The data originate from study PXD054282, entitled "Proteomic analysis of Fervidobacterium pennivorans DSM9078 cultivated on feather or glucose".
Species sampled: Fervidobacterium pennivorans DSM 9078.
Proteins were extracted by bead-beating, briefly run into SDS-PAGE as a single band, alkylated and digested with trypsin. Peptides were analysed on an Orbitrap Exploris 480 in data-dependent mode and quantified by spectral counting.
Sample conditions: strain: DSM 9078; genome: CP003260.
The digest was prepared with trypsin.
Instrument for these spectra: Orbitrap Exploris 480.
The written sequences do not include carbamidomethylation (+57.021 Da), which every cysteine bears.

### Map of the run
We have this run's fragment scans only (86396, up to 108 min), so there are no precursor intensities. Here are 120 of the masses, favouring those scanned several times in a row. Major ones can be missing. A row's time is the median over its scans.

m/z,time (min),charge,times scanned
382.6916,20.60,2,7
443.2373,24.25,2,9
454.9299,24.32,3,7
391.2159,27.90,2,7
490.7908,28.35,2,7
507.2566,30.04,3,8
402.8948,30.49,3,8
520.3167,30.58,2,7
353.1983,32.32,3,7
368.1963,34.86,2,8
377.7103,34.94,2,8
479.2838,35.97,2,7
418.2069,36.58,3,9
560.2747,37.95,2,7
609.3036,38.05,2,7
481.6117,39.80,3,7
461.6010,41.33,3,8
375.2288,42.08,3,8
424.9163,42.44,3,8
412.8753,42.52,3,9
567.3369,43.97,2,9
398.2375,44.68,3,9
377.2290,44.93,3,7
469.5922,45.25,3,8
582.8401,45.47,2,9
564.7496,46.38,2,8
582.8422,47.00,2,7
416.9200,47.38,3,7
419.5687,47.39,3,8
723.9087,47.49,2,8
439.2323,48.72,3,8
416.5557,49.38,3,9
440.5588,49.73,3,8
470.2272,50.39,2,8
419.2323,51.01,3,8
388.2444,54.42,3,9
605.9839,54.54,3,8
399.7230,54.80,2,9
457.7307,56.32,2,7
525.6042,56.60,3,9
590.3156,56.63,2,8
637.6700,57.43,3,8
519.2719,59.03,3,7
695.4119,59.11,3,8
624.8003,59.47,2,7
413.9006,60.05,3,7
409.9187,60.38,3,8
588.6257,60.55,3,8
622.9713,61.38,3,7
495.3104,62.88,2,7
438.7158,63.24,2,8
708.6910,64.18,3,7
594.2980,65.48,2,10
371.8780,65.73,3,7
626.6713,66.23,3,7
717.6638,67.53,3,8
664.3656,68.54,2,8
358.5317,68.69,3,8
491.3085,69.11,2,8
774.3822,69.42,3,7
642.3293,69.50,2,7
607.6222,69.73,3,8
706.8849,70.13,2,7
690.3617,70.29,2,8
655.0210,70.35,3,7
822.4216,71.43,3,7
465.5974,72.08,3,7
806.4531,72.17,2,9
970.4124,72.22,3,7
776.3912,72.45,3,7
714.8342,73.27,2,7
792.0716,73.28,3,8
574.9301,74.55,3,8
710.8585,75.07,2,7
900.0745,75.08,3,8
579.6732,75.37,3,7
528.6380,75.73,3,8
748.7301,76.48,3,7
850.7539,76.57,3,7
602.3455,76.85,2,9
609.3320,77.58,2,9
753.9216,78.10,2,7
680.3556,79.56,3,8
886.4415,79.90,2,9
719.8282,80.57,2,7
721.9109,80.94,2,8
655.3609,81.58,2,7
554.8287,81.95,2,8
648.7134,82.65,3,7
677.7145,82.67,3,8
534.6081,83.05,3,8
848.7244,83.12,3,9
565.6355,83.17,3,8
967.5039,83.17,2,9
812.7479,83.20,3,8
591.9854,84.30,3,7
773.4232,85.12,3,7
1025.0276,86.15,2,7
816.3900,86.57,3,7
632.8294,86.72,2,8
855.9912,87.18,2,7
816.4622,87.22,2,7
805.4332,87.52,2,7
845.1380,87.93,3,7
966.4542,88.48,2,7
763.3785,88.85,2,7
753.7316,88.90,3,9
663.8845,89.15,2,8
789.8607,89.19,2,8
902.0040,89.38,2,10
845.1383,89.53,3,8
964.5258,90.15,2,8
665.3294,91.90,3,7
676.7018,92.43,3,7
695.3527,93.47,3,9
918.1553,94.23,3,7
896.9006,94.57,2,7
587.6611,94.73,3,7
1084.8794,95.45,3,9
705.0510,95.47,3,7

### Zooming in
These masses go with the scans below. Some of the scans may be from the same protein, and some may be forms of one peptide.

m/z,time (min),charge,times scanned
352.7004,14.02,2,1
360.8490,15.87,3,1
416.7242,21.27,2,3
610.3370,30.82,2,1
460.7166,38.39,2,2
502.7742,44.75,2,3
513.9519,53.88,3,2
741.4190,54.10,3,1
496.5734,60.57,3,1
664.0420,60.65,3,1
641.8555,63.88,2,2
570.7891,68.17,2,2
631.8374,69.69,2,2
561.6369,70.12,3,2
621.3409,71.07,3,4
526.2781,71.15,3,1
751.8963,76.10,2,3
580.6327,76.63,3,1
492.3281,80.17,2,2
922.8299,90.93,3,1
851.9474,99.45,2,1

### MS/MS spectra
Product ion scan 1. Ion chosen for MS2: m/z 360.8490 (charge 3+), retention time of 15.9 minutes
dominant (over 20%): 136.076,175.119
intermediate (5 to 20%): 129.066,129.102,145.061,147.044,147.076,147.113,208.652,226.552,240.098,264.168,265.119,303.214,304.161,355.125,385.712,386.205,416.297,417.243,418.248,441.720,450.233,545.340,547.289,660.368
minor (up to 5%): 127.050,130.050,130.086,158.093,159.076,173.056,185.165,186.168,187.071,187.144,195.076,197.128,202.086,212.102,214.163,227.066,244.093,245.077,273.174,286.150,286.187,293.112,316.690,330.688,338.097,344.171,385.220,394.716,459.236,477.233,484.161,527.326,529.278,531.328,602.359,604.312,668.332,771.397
Top hit: YEQDEIKR (confidence 0.99)
Fragment assignments: {"175.119": "y1", "303.214": "y2", "416.297": "y3", "208.652": "y3++", "545.340": "y4", "273.174": "y4++", "660.368": "y5", "330.688": "y5++", "394.716": "y6++", "459.236": "y7++", "293.112": "b2", "158.093": "y1-NH3", "286.187": "y2-NH3", "527.326": "y4-H2O", "264.168": "y4-H2O++", "771.397": "y6-NH3", "385.712": "y6-H2O++", "386.205": "y6-NH3++", "450.233": "y7-H2O++", "265.119": "a2", "227.066": "DE-H2O internal", "244.093": "QD internal", "245.077": "DE internal", "136.076": "immonium Y"}

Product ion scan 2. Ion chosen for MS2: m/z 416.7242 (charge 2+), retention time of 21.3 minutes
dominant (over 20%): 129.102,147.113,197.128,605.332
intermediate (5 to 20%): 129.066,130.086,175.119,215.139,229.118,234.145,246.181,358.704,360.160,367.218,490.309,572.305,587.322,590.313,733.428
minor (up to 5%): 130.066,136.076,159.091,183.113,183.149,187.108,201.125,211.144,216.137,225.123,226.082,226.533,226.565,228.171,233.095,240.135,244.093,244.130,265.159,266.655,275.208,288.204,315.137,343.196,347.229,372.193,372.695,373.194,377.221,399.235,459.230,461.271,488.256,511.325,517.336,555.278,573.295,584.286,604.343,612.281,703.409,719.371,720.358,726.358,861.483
Top hit: EIENLSK (confidence 0.99)
Fragment assignments: {"147.113": "y1", "234.145": "y2", "347.229": "y3", "461.271": "y4", "590.313": "y5", "129.102": "y1-H2O", "130.086": "y1-NH3", "216.137": "y2-H2O", "572.305": "y5-H2O", "343.196": "y6-H2O++", "225.123": "b2-H2O", "215.139": "a2"}

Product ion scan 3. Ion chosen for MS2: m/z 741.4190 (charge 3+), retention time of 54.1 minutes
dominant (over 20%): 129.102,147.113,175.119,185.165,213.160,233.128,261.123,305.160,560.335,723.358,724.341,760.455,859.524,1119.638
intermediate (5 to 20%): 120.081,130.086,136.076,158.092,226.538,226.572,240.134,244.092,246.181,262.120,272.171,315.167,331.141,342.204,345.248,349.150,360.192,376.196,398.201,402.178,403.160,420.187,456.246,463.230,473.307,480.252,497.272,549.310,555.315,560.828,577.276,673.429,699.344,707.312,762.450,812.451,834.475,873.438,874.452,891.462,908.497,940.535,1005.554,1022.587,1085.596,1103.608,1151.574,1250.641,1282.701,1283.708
Top hit: VIENVKEKYPYVSISGAVVK (confidence 0.99)
Fragment assignments: {"147.113": "y1", "246.181": "y2", "345.248": "y3", "473.307": "y5", "560.335": "y6", "673.429": "y7", "760.455": "y8", "859.524": "y9", "1022.587": "y10", "1119.638": "y11", "1282.701": "y12", "834.475": "y15++", "1005.554": "y18++", "213.160": "b2", "342.204": "b3", "456.246": "b4", "555.315": "b5", "812.451": "b7", "940.535": "b8", "1103.608": "b9", "129.102": "y1-H2O", "130.086": "y1-NH3", "1085.596": "b9-H2O", "185.165": "a2", "233.128": "YP-CO internal", "244.092": "EN internal", "261.123": "YP internal", "315.167": "SGAV internal", "360.192": "PYV internal", "136.076": "immonium Y", "1283.708": "y12 13C"}

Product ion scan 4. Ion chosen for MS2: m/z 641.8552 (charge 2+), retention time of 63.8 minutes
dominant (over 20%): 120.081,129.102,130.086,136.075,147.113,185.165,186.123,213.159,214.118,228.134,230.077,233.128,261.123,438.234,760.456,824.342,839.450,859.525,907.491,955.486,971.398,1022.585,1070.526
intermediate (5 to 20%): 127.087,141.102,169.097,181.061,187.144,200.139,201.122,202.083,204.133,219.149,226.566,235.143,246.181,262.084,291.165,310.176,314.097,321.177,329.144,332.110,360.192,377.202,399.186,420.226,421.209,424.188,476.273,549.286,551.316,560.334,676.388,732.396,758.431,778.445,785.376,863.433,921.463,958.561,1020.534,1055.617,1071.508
Compared with scan 3, this peptide measures about 939.54 Da lighter. Recurring here: that scan's y1, y2, y8, y9 and y10.
Top hit: YPYVSISGAVVK (confidence 0.99)
Fragment assignments: {"147.113": "y1", "246.181": "y2", "760.456": "y8", "859.525": "y9", "1022.585": "y10", "261.123": "b2", "424.188": "b3", "129.102": "y1-H2O", "130.086": "y1-NH3", "551.316": "y11-H2O++", "233.128": "a2", "228.134": "GAV internal", "360.192": "PYV internal", "136.075": "immonium Y"}

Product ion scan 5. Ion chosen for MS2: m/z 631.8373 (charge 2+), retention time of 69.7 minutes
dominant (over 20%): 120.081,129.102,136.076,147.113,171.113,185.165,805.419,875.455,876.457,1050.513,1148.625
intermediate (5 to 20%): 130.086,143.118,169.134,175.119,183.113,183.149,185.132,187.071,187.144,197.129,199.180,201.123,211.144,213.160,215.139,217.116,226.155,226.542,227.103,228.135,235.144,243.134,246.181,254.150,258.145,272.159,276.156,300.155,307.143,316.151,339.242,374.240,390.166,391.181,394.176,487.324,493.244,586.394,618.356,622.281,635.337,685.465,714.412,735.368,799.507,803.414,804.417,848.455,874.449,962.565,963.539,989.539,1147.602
Top hit: VLSDLLEVSCK (confidence 0.99)
Fragment assignments: {"147.113": "y1", "307.143": "y2", "394.176": "y3", "493.244": "y4", "622.281": "y5", "735.368": "y6", "848.455": "y7", "1050.513": "y9", "213.160": "b2", "129.102": "y1-H2O", "130.086": "y1-NH3", "185.165": "a2", "316.151": "LSD internal"}
Another precursor seems to contribute: IGEYNVVINLK, charge 2, m/z 631.36; its peaks: b2 171.113, b3 300.155, y3 374.240, y4 487.324, y5 586.394, y6 685.465, y7 799.507, y8 962.565, y10 1148.625

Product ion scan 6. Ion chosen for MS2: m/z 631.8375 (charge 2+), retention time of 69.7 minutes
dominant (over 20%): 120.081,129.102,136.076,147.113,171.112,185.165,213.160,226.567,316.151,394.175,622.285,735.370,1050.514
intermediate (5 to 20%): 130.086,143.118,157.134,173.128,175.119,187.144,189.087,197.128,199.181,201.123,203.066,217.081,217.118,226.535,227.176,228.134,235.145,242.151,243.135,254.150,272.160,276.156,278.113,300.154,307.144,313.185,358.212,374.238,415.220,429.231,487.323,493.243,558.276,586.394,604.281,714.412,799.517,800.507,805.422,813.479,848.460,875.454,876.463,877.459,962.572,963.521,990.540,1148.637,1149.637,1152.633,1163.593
The same precursor as scan 5 and at about the same time. Recurring here: that scan's y1, y2, y3, y4, y5, y6, y7 and y9.
Top hit: VLSDLLEVSCK (confidence 0.99)
Fragment assignments: {"147.113": "y1", "307.144": "y2", "394.175": "y3", "493.243": "y4", "622.285": "y5", "735.370": "y6", "848.460": "y7", "1050.514": "y9", "1163.593": "y10", "213.160": "b2", "415.220": "b4", "129.102": "y1-H2O", "130.086": "y1-NH3", "604.281": "y5-H2O", "185.165": "a2", "316.151": "LSD internal", "429.231": "LSDL internal"}
Another precursor seems to contribute: IGEYNVVINLK, charge 2, m/z 631.36; its peaks: b2 171.112, b3 300.154, y3 374.238, y4 487.323, y5 586.394, y8 962.572, y10 1148.637

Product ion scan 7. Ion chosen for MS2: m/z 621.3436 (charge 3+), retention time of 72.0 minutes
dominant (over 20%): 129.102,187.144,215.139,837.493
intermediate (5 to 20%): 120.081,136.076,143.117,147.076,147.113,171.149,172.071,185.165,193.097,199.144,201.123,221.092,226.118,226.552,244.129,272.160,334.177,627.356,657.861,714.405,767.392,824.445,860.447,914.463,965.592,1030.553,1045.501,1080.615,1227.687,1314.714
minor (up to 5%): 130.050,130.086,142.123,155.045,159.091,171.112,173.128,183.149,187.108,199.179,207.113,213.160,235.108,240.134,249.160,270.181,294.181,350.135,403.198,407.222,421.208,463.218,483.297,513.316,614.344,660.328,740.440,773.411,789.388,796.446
Top hit: TIGYISFDKPINGLRPA (confidence 0.99)
Fragment assignments: {"187.108": "y2", "513.316": "y5", "627.356": "y6", "740.440": "y7", "837.493": "y8", "965.592": "y9", "483.297": "y9++", "1080.615": "y10", "1227.687": "y11", "614.344": "y11++", "1314.714": "y12", "657.861": "y12++", "714.405": "y13++", "824.445": "y15++", "215.139": "b2", "272.160": "b3", "187.144": "a2", "143.117": "IG-CO internal", "171.112": "IG internal", "172.071": "NG internal", "173.128": "IS-CO internal", "193.097": "GY-CO internal", "201.123": "IS internal", "207.113": "SF-CO internal", "221.092": "GY internal", "235.108": "SF internal", "244.129": "DK internal", "334.177": "IGY internal", "350.135": "SFD internal", "421.208": "GYIS internal", "463.218": "ISFD internal", "120.081": "immonium F", "136.076": "immonium Y"}

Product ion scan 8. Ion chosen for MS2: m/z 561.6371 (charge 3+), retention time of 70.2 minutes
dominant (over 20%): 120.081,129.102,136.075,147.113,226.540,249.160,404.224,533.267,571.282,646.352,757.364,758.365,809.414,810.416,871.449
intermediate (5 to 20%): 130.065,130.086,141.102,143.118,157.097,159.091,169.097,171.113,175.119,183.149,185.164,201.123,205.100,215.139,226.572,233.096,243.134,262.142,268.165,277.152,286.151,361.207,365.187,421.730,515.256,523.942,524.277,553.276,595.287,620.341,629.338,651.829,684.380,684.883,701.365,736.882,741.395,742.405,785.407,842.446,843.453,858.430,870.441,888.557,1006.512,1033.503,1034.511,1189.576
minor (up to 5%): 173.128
Top hit: IPAVLEELGREDVDK (confidence 0.90)
Fragment assignments: {"147.113": "y1", "262.142": "y2", "361.207": "y3", "1189.576": "y10", "595.287": "y10++", "651.829": "y11++", "701.365": "y12++", "736.882": "y13++", "785.407": "y14++", "523.942": "y14+++", "129.102": "y1-H2O", "130.086": "y1-NH3", "183.149": "a2", "524.277": "y14+++ 13C"}
Another precursor seems to contribute: EGRLDWIYIETQR, charge 3, m/z 560.29; its peaks: y1 175.119, y3 404.224, y4 533.267, b5 571.282, y5 646.352, b6 757.364, y6 809.414, b7 870.441, b8 1033.503

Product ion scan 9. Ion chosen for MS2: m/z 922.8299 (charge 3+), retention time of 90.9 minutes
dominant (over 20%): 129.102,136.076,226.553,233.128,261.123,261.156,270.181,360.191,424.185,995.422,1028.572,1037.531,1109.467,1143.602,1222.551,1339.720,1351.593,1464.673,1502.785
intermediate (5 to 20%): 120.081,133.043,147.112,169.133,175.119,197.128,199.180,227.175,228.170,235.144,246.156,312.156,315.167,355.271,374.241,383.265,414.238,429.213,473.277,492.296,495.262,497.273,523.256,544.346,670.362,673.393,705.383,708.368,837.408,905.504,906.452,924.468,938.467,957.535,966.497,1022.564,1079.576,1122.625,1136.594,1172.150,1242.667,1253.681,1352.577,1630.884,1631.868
Against scan 4, the neutral mass is about 1483.77 Da heavier. The peaks in common include that scan's b2, b3 and y1.
Top hit: YPYVSISGAVVKYPVDAGNLEGILNK (confidence 0.99)
Fragment assignments: {"147.112": "y1", "261.156": "y2", "374.241": "y3", "544.346": "y5", "673.393": "y6", "957.535": "y9", "1028.572": "y10", "1143.602": "y11", "1242.667": "y12", "1339.720": "y13", "670.362": "y13++", "1502.785": "y14", "1630.884": "y15", "1022.564": "y20++", "1122.625": "y22++", "1172.150": "y23++", "261.123": "b2", "424.185": "b3", "523.256": "b4", "938.467": "b9", "1037.531": "b10", "1136.594": "b11", "1253.681": "b24++", "129.102": "y1-H2O", "705.383": "b13-H2O++", "233.128": "a2", "495.262": "a4", "169.133": "PV-CO internal", "197.128": "PV internal", "199.180": "IL-CO internal", "227.175": "IL internal", "228.170": "VK internal", "270.181": "AVV internal", "312.156": "PVD internal", "315.167": "SGAV internal", "360.191": "PYV internal", "136.076": "immonium Y"}

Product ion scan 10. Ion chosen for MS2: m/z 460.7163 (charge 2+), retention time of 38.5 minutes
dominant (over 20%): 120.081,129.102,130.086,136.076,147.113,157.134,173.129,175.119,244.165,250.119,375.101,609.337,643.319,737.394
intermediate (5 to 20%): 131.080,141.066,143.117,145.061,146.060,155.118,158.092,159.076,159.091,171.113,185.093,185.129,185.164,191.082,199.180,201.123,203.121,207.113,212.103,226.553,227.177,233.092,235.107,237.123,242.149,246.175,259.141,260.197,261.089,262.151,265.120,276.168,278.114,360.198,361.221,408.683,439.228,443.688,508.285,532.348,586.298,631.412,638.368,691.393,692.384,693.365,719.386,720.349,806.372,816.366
Top hit: NYGFYTR (confidence 0.99)
Fragment assignments: {"175.119": "y1", "276.168": "y2", "439.228": "y3", "586.298": "y4", "643.319": "y5", "806.372": "y6", "278.114": "b2", "158.092": "y1-NH3", "259.141": "y2-NH3", "261.089": "b2-NH3", "250.119": "a2", "120.081": "immonium F", "136.076": "immonium Y"}
Another precursor seems to contribute: ALQTFVSR, charge 2, m/z 461.26; its peaks: b2 185.129, y2 262.151, y3 361.221, y4 508.285, y5 609.337, y6 737.394

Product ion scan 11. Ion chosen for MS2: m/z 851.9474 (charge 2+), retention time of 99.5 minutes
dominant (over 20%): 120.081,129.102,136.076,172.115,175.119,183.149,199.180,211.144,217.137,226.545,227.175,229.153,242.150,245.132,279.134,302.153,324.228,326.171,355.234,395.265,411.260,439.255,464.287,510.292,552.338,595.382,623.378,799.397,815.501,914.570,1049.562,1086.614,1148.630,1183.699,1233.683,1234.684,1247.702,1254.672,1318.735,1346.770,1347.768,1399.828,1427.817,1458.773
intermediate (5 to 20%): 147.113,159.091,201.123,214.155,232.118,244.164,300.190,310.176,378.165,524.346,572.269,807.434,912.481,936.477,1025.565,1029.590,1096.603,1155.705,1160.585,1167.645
Top hit: MIGFSAALLNLFDYK (confidence 0.99)
Fragment assignments: {"147.113": "y1", "310.176": "y2", "572.269": "y4", "799.397": "y6", "912.481": "y7", "1025.565": "y8", "1096.603": "y9", "1167.645": "y10", "1254.672": "y11", "1458.773": "y13", "245.132": "b2", "302.153": "b3", "129.102": "y1-H2O", "217.137": "a2", "120.081": "immonium F", "136.076": "immonium Y"}
Another precursor seems to contribute: ILQLFGDVATELLIR, charge 2, m/z 851.00; its peaks: y1 175.119, b2 227.175, b3 355.234, y7 815.501, y8 914.570, y9 1029.590, y10 1086.614, y11 1233.683, y12 1346.770

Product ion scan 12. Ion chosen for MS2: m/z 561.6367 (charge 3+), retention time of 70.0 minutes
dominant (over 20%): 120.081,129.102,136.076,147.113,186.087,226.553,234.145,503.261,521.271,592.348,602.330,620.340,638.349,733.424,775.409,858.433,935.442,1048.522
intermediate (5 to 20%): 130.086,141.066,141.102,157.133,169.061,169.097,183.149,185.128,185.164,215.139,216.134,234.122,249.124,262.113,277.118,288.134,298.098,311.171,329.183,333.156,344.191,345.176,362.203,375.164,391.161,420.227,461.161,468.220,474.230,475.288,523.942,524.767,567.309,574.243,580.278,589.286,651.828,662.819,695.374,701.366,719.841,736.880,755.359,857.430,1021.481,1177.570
Same precursor as scan 8 and at about the same time. Recurring here: that scan's y1, y11++, y12++, y13++ and y14+++.
Top hit: IPAVLEELGREDVDK (confidence 0.90)
Fragment assignments: {"147.113": "y1", "651.828": "y11++", "701.366": "y12++", "736.880": "y13++", "523.942": "y14+++", "129.102": "y1-H2O", "130.086": "y1-NH3", "183.149": "a2"}

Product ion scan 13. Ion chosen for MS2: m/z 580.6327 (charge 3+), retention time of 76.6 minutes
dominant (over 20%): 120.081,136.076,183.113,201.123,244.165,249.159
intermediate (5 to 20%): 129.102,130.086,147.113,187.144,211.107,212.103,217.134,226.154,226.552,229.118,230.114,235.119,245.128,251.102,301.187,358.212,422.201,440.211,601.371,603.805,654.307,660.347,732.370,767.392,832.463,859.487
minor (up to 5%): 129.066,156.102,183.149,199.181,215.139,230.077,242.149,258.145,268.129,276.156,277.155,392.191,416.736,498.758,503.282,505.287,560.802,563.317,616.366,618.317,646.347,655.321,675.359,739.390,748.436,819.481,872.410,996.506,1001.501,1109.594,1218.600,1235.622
Top hit: YLDIDNFDKLNLEK (confidence 0.98)
Fragment assignments: {"147.113": "y1", "276.156": "y2", "503.282": "y4", "616.366": "y5", "859.487": "y7", "560.802": "y9++", "1235.622": "y10", "618.317": "y10++", "732.370": "y12++", "277.155": "b2", "129.102": "y1-H2O", "130.086": "y1-NH3", "258.145": "y2-H2O", "1218.600": "y10-NH3", "249.159": "a2", "201.123": "LD-CO internal", "229.118": "LD internal", "230.077": "DN internal", "120.081": "immonium F", "136.076": "immonium Y"}

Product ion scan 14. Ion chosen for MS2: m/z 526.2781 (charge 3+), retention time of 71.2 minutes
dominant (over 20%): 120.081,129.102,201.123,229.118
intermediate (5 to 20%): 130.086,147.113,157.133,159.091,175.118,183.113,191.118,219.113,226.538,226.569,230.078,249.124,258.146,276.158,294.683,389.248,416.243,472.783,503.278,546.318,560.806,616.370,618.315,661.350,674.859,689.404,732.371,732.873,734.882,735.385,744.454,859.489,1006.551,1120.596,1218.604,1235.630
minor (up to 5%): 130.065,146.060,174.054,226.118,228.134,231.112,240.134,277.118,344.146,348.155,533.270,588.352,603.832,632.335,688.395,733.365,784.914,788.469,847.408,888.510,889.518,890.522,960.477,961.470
Compared with scan 13, this peptide measures about 163.06 Da lighter. Recurring here: scan 13's y2, y4, y5, y7, y9++, y10, y10++ and y12++.
Top hit: LDIDNFDKLNLEK (confidence 0.99)
Fragment assignments: {"147.113": "y1", "276.158": "y2", "503.278": "y4", "616.370": "y5", "744.454": "y6", "859.489": "y7", "1006.551": "y8", "1120.596": "y9", "560.806": "y9++", "1235.630": "y10", "618.315": "y10++", "674.859": "y11++", "732.371": "y12++", "229.118": "b2", "961.470": "b8", "129.102": "y1-H2O", "130.086": "y1-NH3", "258.146": "y2-H2O", "1218.604": "y10-NH3", "201.123": "a2", "228.134": "LN internal", "230.078": "DN internal", "344.146": "DID internal", "120.081": "immonium F", "732.873": "y12++ 13C"}

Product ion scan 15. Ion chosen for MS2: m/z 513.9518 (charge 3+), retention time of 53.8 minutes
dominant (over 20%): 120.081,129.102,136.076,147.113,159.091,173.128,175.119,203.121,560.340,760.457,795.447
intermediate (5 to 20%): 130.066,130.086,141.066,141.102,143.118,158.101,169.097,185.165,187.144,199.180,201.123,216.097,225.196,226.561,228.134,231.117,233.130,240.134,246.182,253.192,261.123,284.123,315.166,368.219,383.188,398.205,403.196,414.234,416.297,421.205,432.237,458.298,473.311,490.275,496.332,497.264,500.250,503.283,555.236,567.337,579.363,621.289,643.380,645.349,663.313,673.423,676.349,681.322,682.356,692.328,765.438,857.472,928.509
Compared with scan 4, the neutral mass is about 257.14 Da heavier. Recurring here: scan 4's y1, y2 and y8. Shifted by that mass: scan 4's b3 to 681.322 (b5 here).
Top hit: EKYPYVSISGAVVK (confidence 0.99)
Fragment assignments: {"147.113": "y1", "246.182": "y2", "173.128": "y3++", "473.311": "y5", "560.340": "y6", "673.423": "y7", "760.457": "y8", "421.205": "b3", "681.322": "b5", "129.102": "y1-H2O", "130.086": "y1-NH3", "503.283": "y10-NH3++", "240.134": "b2-H2O", "403.196": "b3-H2O", "500.250": "b4-H2O", "663.313": "b5-H2O", "216.097": "SGA internal", "228.134": "GAV internal", "315.166": "SGAV internal", "136.076": "immonium Y"}

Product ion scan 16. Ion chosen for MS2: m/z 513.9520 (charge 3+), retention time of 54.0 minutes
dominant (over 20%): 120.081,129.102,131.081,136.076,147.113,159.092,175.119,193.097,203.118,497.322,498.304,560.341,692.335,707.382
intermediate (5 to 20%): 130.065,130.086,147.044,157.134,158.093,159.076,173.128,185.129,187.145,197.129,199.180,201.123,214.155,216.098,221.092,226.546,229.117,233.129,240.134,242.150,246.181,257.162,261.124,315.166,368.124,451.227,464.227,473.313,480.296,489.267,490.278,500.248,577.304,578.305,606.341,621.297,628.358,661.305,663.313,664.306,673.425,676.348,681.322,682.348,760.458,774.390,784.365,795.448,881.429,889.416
Same precursor as scan 15 and at about the same time. The peaks in common include that scan's b5, y1, y2, y3++, y5, y6, y7 and y8.
Top hit: EKYPYVSISGAVVK (confidence 0.99)
Fragment assignments: {"147.113": "y1", "246.181": "y2", "173.128": "y3++", "473.313": "y5", "560.341": "y6", "673.425": "y7", "760.458": "y8", "681.322": "b5", "129.102": "y1-H2O", "130.086": "y1-NH3", "240.134": "b2-H2O", "500.248": "b4-H2O", "663.313": "b5-H2O", "216.098": "SGA internal", "315.166": "SGAV internal", "136.076": "immonium Y"}

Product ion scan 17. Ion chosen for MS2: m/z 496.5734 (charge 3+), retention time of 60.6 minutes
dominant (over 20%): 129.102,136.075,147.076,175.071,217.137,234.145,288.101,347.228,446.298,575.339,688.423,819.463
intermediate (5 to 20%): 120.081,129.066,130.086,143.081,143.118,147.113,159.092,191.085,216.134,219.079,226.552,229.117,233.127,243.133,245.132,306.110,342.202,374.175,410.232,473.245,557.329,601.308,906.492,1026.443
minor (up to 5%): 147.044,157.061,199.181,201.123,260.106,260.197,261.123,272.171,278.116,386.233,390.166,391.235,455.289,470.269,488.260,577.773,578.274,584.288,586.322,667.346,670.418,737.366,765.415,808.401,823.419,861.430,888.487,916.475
Top hit: YGIKDEDFEMLK (confidence 0.90)
Fragment assignments: {"147.113": "y1", "260.197": "y2", "391.235": "y3", "667.346": "y5", "1026.443": "y8", "577.773": "y9++", "129.102": "y1-H2O", "130.086": "y1-NH3", "120.081": "immonium F", "136.075": "immonium Y", "578.274": "y9++ 13C"}
Another precursor seems to contribute: SSMLEVLSK, charge 2, m/z 497.27; its peaks: b2 175.071, y2 234.145, b3 306.110, y3 347.228, y4 446.298, y5 575.339, y6 688.423, y7 819.463, y8 906.492

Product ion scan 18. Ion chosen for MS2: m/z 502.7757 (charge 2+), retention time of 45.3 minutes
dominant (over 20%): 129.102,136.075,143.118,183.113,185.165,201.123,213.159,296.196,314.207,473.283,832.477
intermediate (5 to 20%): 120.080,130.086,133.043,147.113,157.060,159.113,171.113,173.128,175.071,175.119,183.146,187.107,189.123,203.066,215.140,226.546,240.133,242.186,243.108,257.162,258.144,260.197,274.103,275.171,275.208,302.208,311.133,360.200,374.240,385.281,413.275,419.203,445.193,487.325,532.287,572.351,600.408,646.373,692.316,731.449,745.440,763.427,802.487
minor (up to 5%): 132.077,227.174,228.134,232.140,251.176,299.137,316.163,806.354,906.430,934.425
Top hit: SDAMILVQK (confidence 0.90)
Fragment assignments: {"147.113": "y1", "275.171": "y2", "374.240": "y3", "487.325": "y4", "600.408": "y5", "731.449": "y6", "802.487": "y7", "203.066": "b2", "274.103": "b3", "129.102": "y1-H2O", "130.086": "y1-NH3", "257.162": "y2-H2O", "258.144": "y2-NH3", "175.071": "a2"}

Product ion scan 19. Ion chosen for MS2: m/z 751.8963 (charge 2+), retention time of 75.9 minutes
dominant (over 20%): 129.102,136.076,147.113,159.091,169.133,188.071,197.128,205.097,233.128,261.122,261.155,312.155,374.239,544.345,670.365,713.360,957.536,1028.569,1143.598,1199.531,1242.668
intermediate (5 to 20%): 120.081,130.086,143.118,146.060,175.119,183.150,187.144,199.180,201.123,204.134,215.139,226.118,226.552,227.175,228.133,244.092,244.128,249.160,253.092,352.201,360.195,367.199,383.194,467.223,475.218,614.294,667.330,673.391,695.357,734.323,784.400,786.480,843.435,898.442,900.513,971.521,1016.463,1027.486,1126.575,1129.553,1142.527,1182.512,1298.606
Compared with scan 9, the neutral mass is about 1263.69 Da lighter. The peaks in common include scan 9's y3, y5, y6, y9, y10, y11, y12 and y13++.
Top hit: YPVDAGNLEGILNK (confidence 0.99)
Fragment assignments: {"147.113": "y1", "261.155": "y2", "374.239": "y3", "544.345": "y5", "673.391": "y6", "786.480": "y7", "900.513": "y8", "957.536": "y9", "1028.569": "y10", "1143.598": "y11", "1242.668": "y12", "670.365": "y13++", "261.122": "b2", "360.195": "b3", "475.218": "b4", "1016.463": "b10", "1129.553": "b11", "129.102": "y1-H2O", "130.086": "y1-NH3", "244.128": "y2-NH3", "1126.575": "y11-NH3", "233.128": "a2", "169.133": "PV-CO internal", "197.128": "PV internal", "199.180": "IL-CO internal", "227.175": "IL internal", "228.133": "NL internal", "244.092": "DAG internal", "312.155": "PVD internal", "383.194": "PVDA internal", "136.076": "immonium Y"}

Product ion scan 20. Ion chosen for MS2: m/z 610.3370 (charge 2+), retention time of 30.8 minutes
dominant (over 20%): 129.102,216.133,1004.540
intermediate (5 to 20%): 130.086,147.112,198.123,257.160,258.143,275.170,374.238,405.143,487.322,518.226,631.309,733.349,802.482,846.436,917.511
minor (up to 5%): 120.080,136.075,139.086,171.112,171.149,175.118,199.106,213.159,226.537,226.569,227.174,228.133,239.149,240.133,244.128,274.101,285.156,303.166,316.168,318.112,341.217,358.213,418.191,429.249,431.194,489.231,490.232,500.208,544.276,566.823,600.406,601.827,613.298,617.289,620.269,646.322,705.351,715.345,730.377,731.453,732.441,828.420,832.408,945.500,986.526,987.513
Against scan 18, this peptide measures about 215.12 Da heavier. Recurring here: that scan's y1, y2, y3, y4, y5, y6 and y7. Shifted by that mass: scan 18's b2 to 418.191 (b4 here), b3 to 489.231 (b5 here).
Top hit: SKSDAMILVQK (confidence 0.99)
Fragment assignments: {"147.112": "y1", "275.170": "y2", "374.238": "y3", "487.322": "y4", "600.406": "y5", "731.453": "y6", "802.482": "y7", "917.511": "y8", "1004.540": "y9", "566.823": "y10++", "216.133": "b2", "303.166": "b3", "418.191": "b4", "489.231": "b5", "620.269": "b6", "733.349": "b7", "846.436": "b8", "945.500": "b9", "129.102": "y1-H2O", "130.086": "y1-NH3", "257.160": "y2-H2O", "258.143": "y2-NH3", "986.526": "y9-H2O", "987.513": "y9-NH3", "198.123": "b2-H2O", "199.106": "b2-NH3", "285.156": "b3-H2O", "715.345": "b7-H2O", "828.420": "b8-H2O", "601.827": "parent-NH3++", "213.159": "LV internal", "227.174": "IL internal", "228.133": "VQ internal", "274.101": "SDA internal", "316.168": "AMI internal", "318.112": "DAM internal", "341.217": "LVQ internal", "358.213": "MIL internal", "405.143": "SDAM internal", "429.249": "AMIL internal", "431.194": "DAMI internal"}

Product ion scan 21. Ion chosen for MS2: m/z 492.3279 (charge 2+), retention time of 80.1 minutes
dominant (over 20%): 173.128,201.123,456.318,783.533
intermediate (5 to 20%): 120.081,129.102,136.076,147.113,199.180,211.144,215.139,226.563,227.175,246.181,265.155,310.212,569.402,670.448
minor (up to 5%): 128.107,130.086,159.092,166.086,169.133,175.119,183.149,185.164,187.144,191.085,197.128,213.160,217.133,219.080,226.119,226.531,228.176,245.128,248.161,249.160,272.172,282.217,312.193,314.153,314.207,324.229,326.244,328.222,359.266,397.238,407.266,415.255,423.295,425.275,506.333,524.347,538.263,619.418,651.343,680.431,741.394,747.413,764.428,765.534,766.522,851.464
Top hit: SLLTIPLVK (confidence 0.99)
Fragment assignments: {"147.113": "y1", "246.181": "y2", "359.266": "y3", "456.318": "y4", "569.402": "y5", "670.448": "y6", "783.533": "y7", "201.123": "b2", "314.207": "b3", "415.255": "b4", "129.102": "y1-H2O", "130.086": "y1-NH3", "173.128": "a2", "183.149": "IP-CO internal", "185.164": "LV-CO internal", "187.144": "LT-CO internal", "197.128": "LT-H2O internal", "199.180": "LL-CO internal", "211.144": "IP internal", "213.160": "LV internal", "215.139": "LT internal", "227.175": "LL internal", "310.212": "PLV internal", "312.193": "TIP internal", "324.229": "IPL internal", "328.222": "LLT internal", "423.295": "IPLV internal", "425.275": "LTIP internal"}

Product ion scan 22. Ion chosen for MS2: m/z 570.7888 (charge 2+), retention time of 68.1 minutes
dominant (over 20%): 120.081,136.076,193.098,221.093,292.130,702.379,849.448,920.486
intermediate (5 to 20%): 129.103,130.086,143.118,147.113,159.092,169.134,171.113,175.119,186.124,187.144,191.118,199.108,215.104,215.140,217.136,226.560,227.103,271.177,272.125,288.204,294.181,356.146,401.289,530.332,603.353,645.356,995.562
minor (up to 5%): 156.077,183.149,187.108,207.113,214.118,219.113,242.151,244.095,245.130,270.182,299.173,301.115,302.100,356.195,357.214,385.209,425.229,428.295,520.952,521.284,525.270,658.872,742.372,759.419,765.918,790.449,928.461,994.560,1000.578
Top hit: GYAFGDEILR (confidence 0.99)
Fragment assignments: {"175.119": "y1", "288.204": "y2", "401.289": "y3", "530.332": "y4", "645.356": "y5", "702.379": "y6", "849.448": "y7", "425.229": "y7++", "920.486": "y8", "221.093": "b2", "292.130": "b3", "271.177": "y2-NH3", "193.098": "a2", "191.118": "AF-CO internal", "219.113": "AF internal", "302.100": "GDE internal", "120.081": "immonium F", "136.076": "immonium Y"}

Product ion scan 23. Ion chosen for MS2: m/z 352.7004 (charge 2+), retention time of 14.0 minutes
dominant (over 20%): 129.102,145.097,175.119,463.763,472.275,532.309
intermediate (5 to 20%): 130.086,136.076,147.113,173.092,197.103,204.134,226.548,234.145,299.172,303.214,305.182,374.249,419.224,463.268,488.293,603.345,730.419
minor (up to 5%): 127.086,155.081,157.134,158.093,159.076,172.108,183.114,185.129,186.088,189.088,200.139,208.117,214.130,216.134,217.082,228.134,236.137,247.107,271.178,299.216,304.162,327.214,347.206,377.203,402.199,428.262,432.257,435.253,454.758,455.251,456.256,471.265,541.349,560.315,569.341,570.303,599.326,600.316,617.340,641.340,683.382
Top hit: TALNASK (confidence 0.99)
Fragment assignments: {"147.113": "y1", "234.145": "y2", "305.182": "y3", "419.224": "y4", "532.309": "y5", "603.345": "y6", "173.092": "b2", "129.102": "y1-H2O", "130.086": "y1-NH3", "216.134": "y2-H2O", "402.199": "y4-NH3", "155.081": "b2-H2O", "145.097": "a2", "299.172": "ALN internal"}
Another precursor seems to contribute: IGRLENAKR, charge 3, m/z 352.88; its peaks: y1 175.119, y2 303.214, b3 327.214, y3 374.249, y4 488.293, b5 569.341, y5 617.340, b6 683.382, y6 730.419

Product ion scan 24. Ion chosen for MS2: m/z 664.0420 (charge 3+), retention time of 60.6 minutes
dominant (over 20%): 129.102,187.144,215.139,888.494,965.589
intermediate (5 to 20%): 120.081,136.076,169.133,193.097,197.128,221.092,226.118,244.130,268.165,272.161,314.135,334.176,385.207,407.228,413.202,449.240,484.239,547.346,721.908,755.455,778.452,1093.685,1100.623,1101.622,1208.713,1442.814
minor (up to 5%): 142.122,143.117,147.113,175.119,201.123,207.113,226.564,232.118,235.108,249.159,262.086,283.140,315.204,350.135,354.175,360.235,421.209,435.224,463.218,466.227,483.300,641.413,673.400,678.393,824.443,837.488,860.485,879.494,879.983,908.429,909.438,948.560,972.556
Relative to scan 7, this peptide measures about 128.10 Da heavier. The peaks in common include scan 7's b2 and b3. Moved by the same mass: that scan's y2 to 315.204 (y3 here), y5 to 641.413 (y6 here), y6 to 755.455 (y7 here), y8 to 965.589 (y9 here), y9 to 1093.685 (y10 here).
Top hit: TIGYISFDKPINGLRPAK (confidence 0.99)
Fragment assignments: {"147.113": "y1", "315.204": "y3", "641.413": "y6", "755.455": "y7", "965.589": "y9", "483.300": "y9++", "1093.685": "y10", "547.346": "y10++", "1208.713": "y11", "678.393": "y12++", "1442.814": "y13", "721.908": "y13++", "778.452": "y14++", "888.494": "y16++", "215.139": "b2", "272.161": "b3", "435.224": "b4", "129.102": "y1-H2O", "201.123": "y2-NH3", "948.560": "y9-NH3", "879.494": "y16-H2O++", "879.983": "y16-NH3++", "197.128": "b2-H2O", "187.144": "a2", "407.228": "a4", "193.097": "GY-CO internal", "207.113": "SF-CO internal", "221.092": "GY internal", "235.108": "SF internal", "244.130": "DK internal", "334.176": "IGY internal", "350.135": "SFD internal", "421.209": "GYIS internal", "463.218": "ISFD internal", "120.081": "immonium F", "136.076": "immonium Y"}

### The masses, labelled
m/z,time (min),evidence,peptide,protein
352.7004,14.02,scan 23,TALNASK,Diguanylate cyclase (GGDEF) domain-containing protein (H9UAR8)
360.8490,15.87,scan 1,YEQDEIKR,Diguanylate cyclase (GGDEF) domain-containing protein (H9UAR8)
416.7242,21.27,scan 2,EIENLSK,Diguanylate cyclase (GGDEF) domain-containing protein (H9UAR8)
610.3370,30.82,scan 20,SKSDAMILVQK,Diguanylate cyclase (GGDEF) domain-containing protein (H9UAR8)
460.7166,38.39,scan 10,NYGFYTR,Diguanylate cyclase (GGDEF) domain-containing protein (H9UAR8)
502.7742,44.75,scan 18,SDAMILVQK,Diguanylate cyclase (GGDEF) domain-containing protein (H9UAR8)
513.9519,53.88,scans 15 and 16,EKYPYVSISGAVVK,Diguanylate cyclase (GGDEF) domain-containing protein (H9UAR8)
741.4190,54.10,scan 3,VIENVKEKYPYVSISGAVVK,Diguanylate cyclase (GGDEF) domain-containing protein (H9UAR8)
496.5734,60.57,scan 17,YGIKDEDFEMLK,Diguanylate cyclase (GGDEF) domain-containing protein (H9UAR8)
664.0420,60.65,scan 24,TIGYISFDKPINGLRPAK,Diguanylate cyclase (GGDEF) domain-containing protein (H9UAR8)
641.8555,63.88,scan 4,YPYVSISGAVVK,Diguanylate cyclase (GGDEF) domain-containing protein (H9UAR8)
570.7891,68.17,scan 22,GYAFGDEILR,Diguanylate cyclase (GGDEF) domain-containing protein (H9UAR8)
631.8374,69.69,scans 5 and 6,VLSDLLEVSCK,Diguanylate cyclase (GGDEF) domain-containing protein (H9UAR8)
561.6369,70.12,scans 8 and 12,IPAVLEELGREDVDK,Diguanylate cyclase (GGDEF) domain-containing protein (H9UAR8)
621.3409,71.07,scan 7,TIGYISFDKPINGLRPA,Diguanylate cyclase (GGDEF) domain-containing protein (H9UAR8)
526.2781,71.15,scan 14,LDIDNFDKLNLEK,Diguanylate cyclase (GGDEF) domain-containing protein (H9UAR8)
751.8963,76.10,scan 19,YPVDAGNLEGILNK,Diguanylate cyclase (GGDEF) domain-containing protein (H9UAR8)
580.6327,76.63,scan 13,YLDIDNFDKLNLEK,Diguanylate cyclase (GGDEF) domain-containing protein (H9UAR8)
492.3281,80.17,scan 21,SLLTIPLVK,Diguanylate cyclase (GGDEF) domain-containing protein (H9UAR8)
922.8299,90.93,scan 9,YPYVSISGAVVKYPVDAGNLEGILNK,Diguanylate cyclase (GGDEF) domain-containing protein (H9UAR8)
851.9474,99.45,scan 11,MIGFSAALLNLFDYK,Diguanylate cyclase (GGDEF) domain-containing protein (H9UAR8)

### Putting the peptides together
- Scans 1, 2, 3, 4, 5, 6, 7, 8, 9, 10, 11, 12, 13, 14, 15, 16, 17, 18, 19, 20, 21, 22, 23 and 24: 21 peptides of Diguanylate cyclase (GGDEF) domain-containing protein (Ferpe_0472, H9UAR8). These scans cover residues 80-88, 214-269, 279-290, 358-375, 432-455, 467-473, 486-530 and 533-539 of its 549 residues.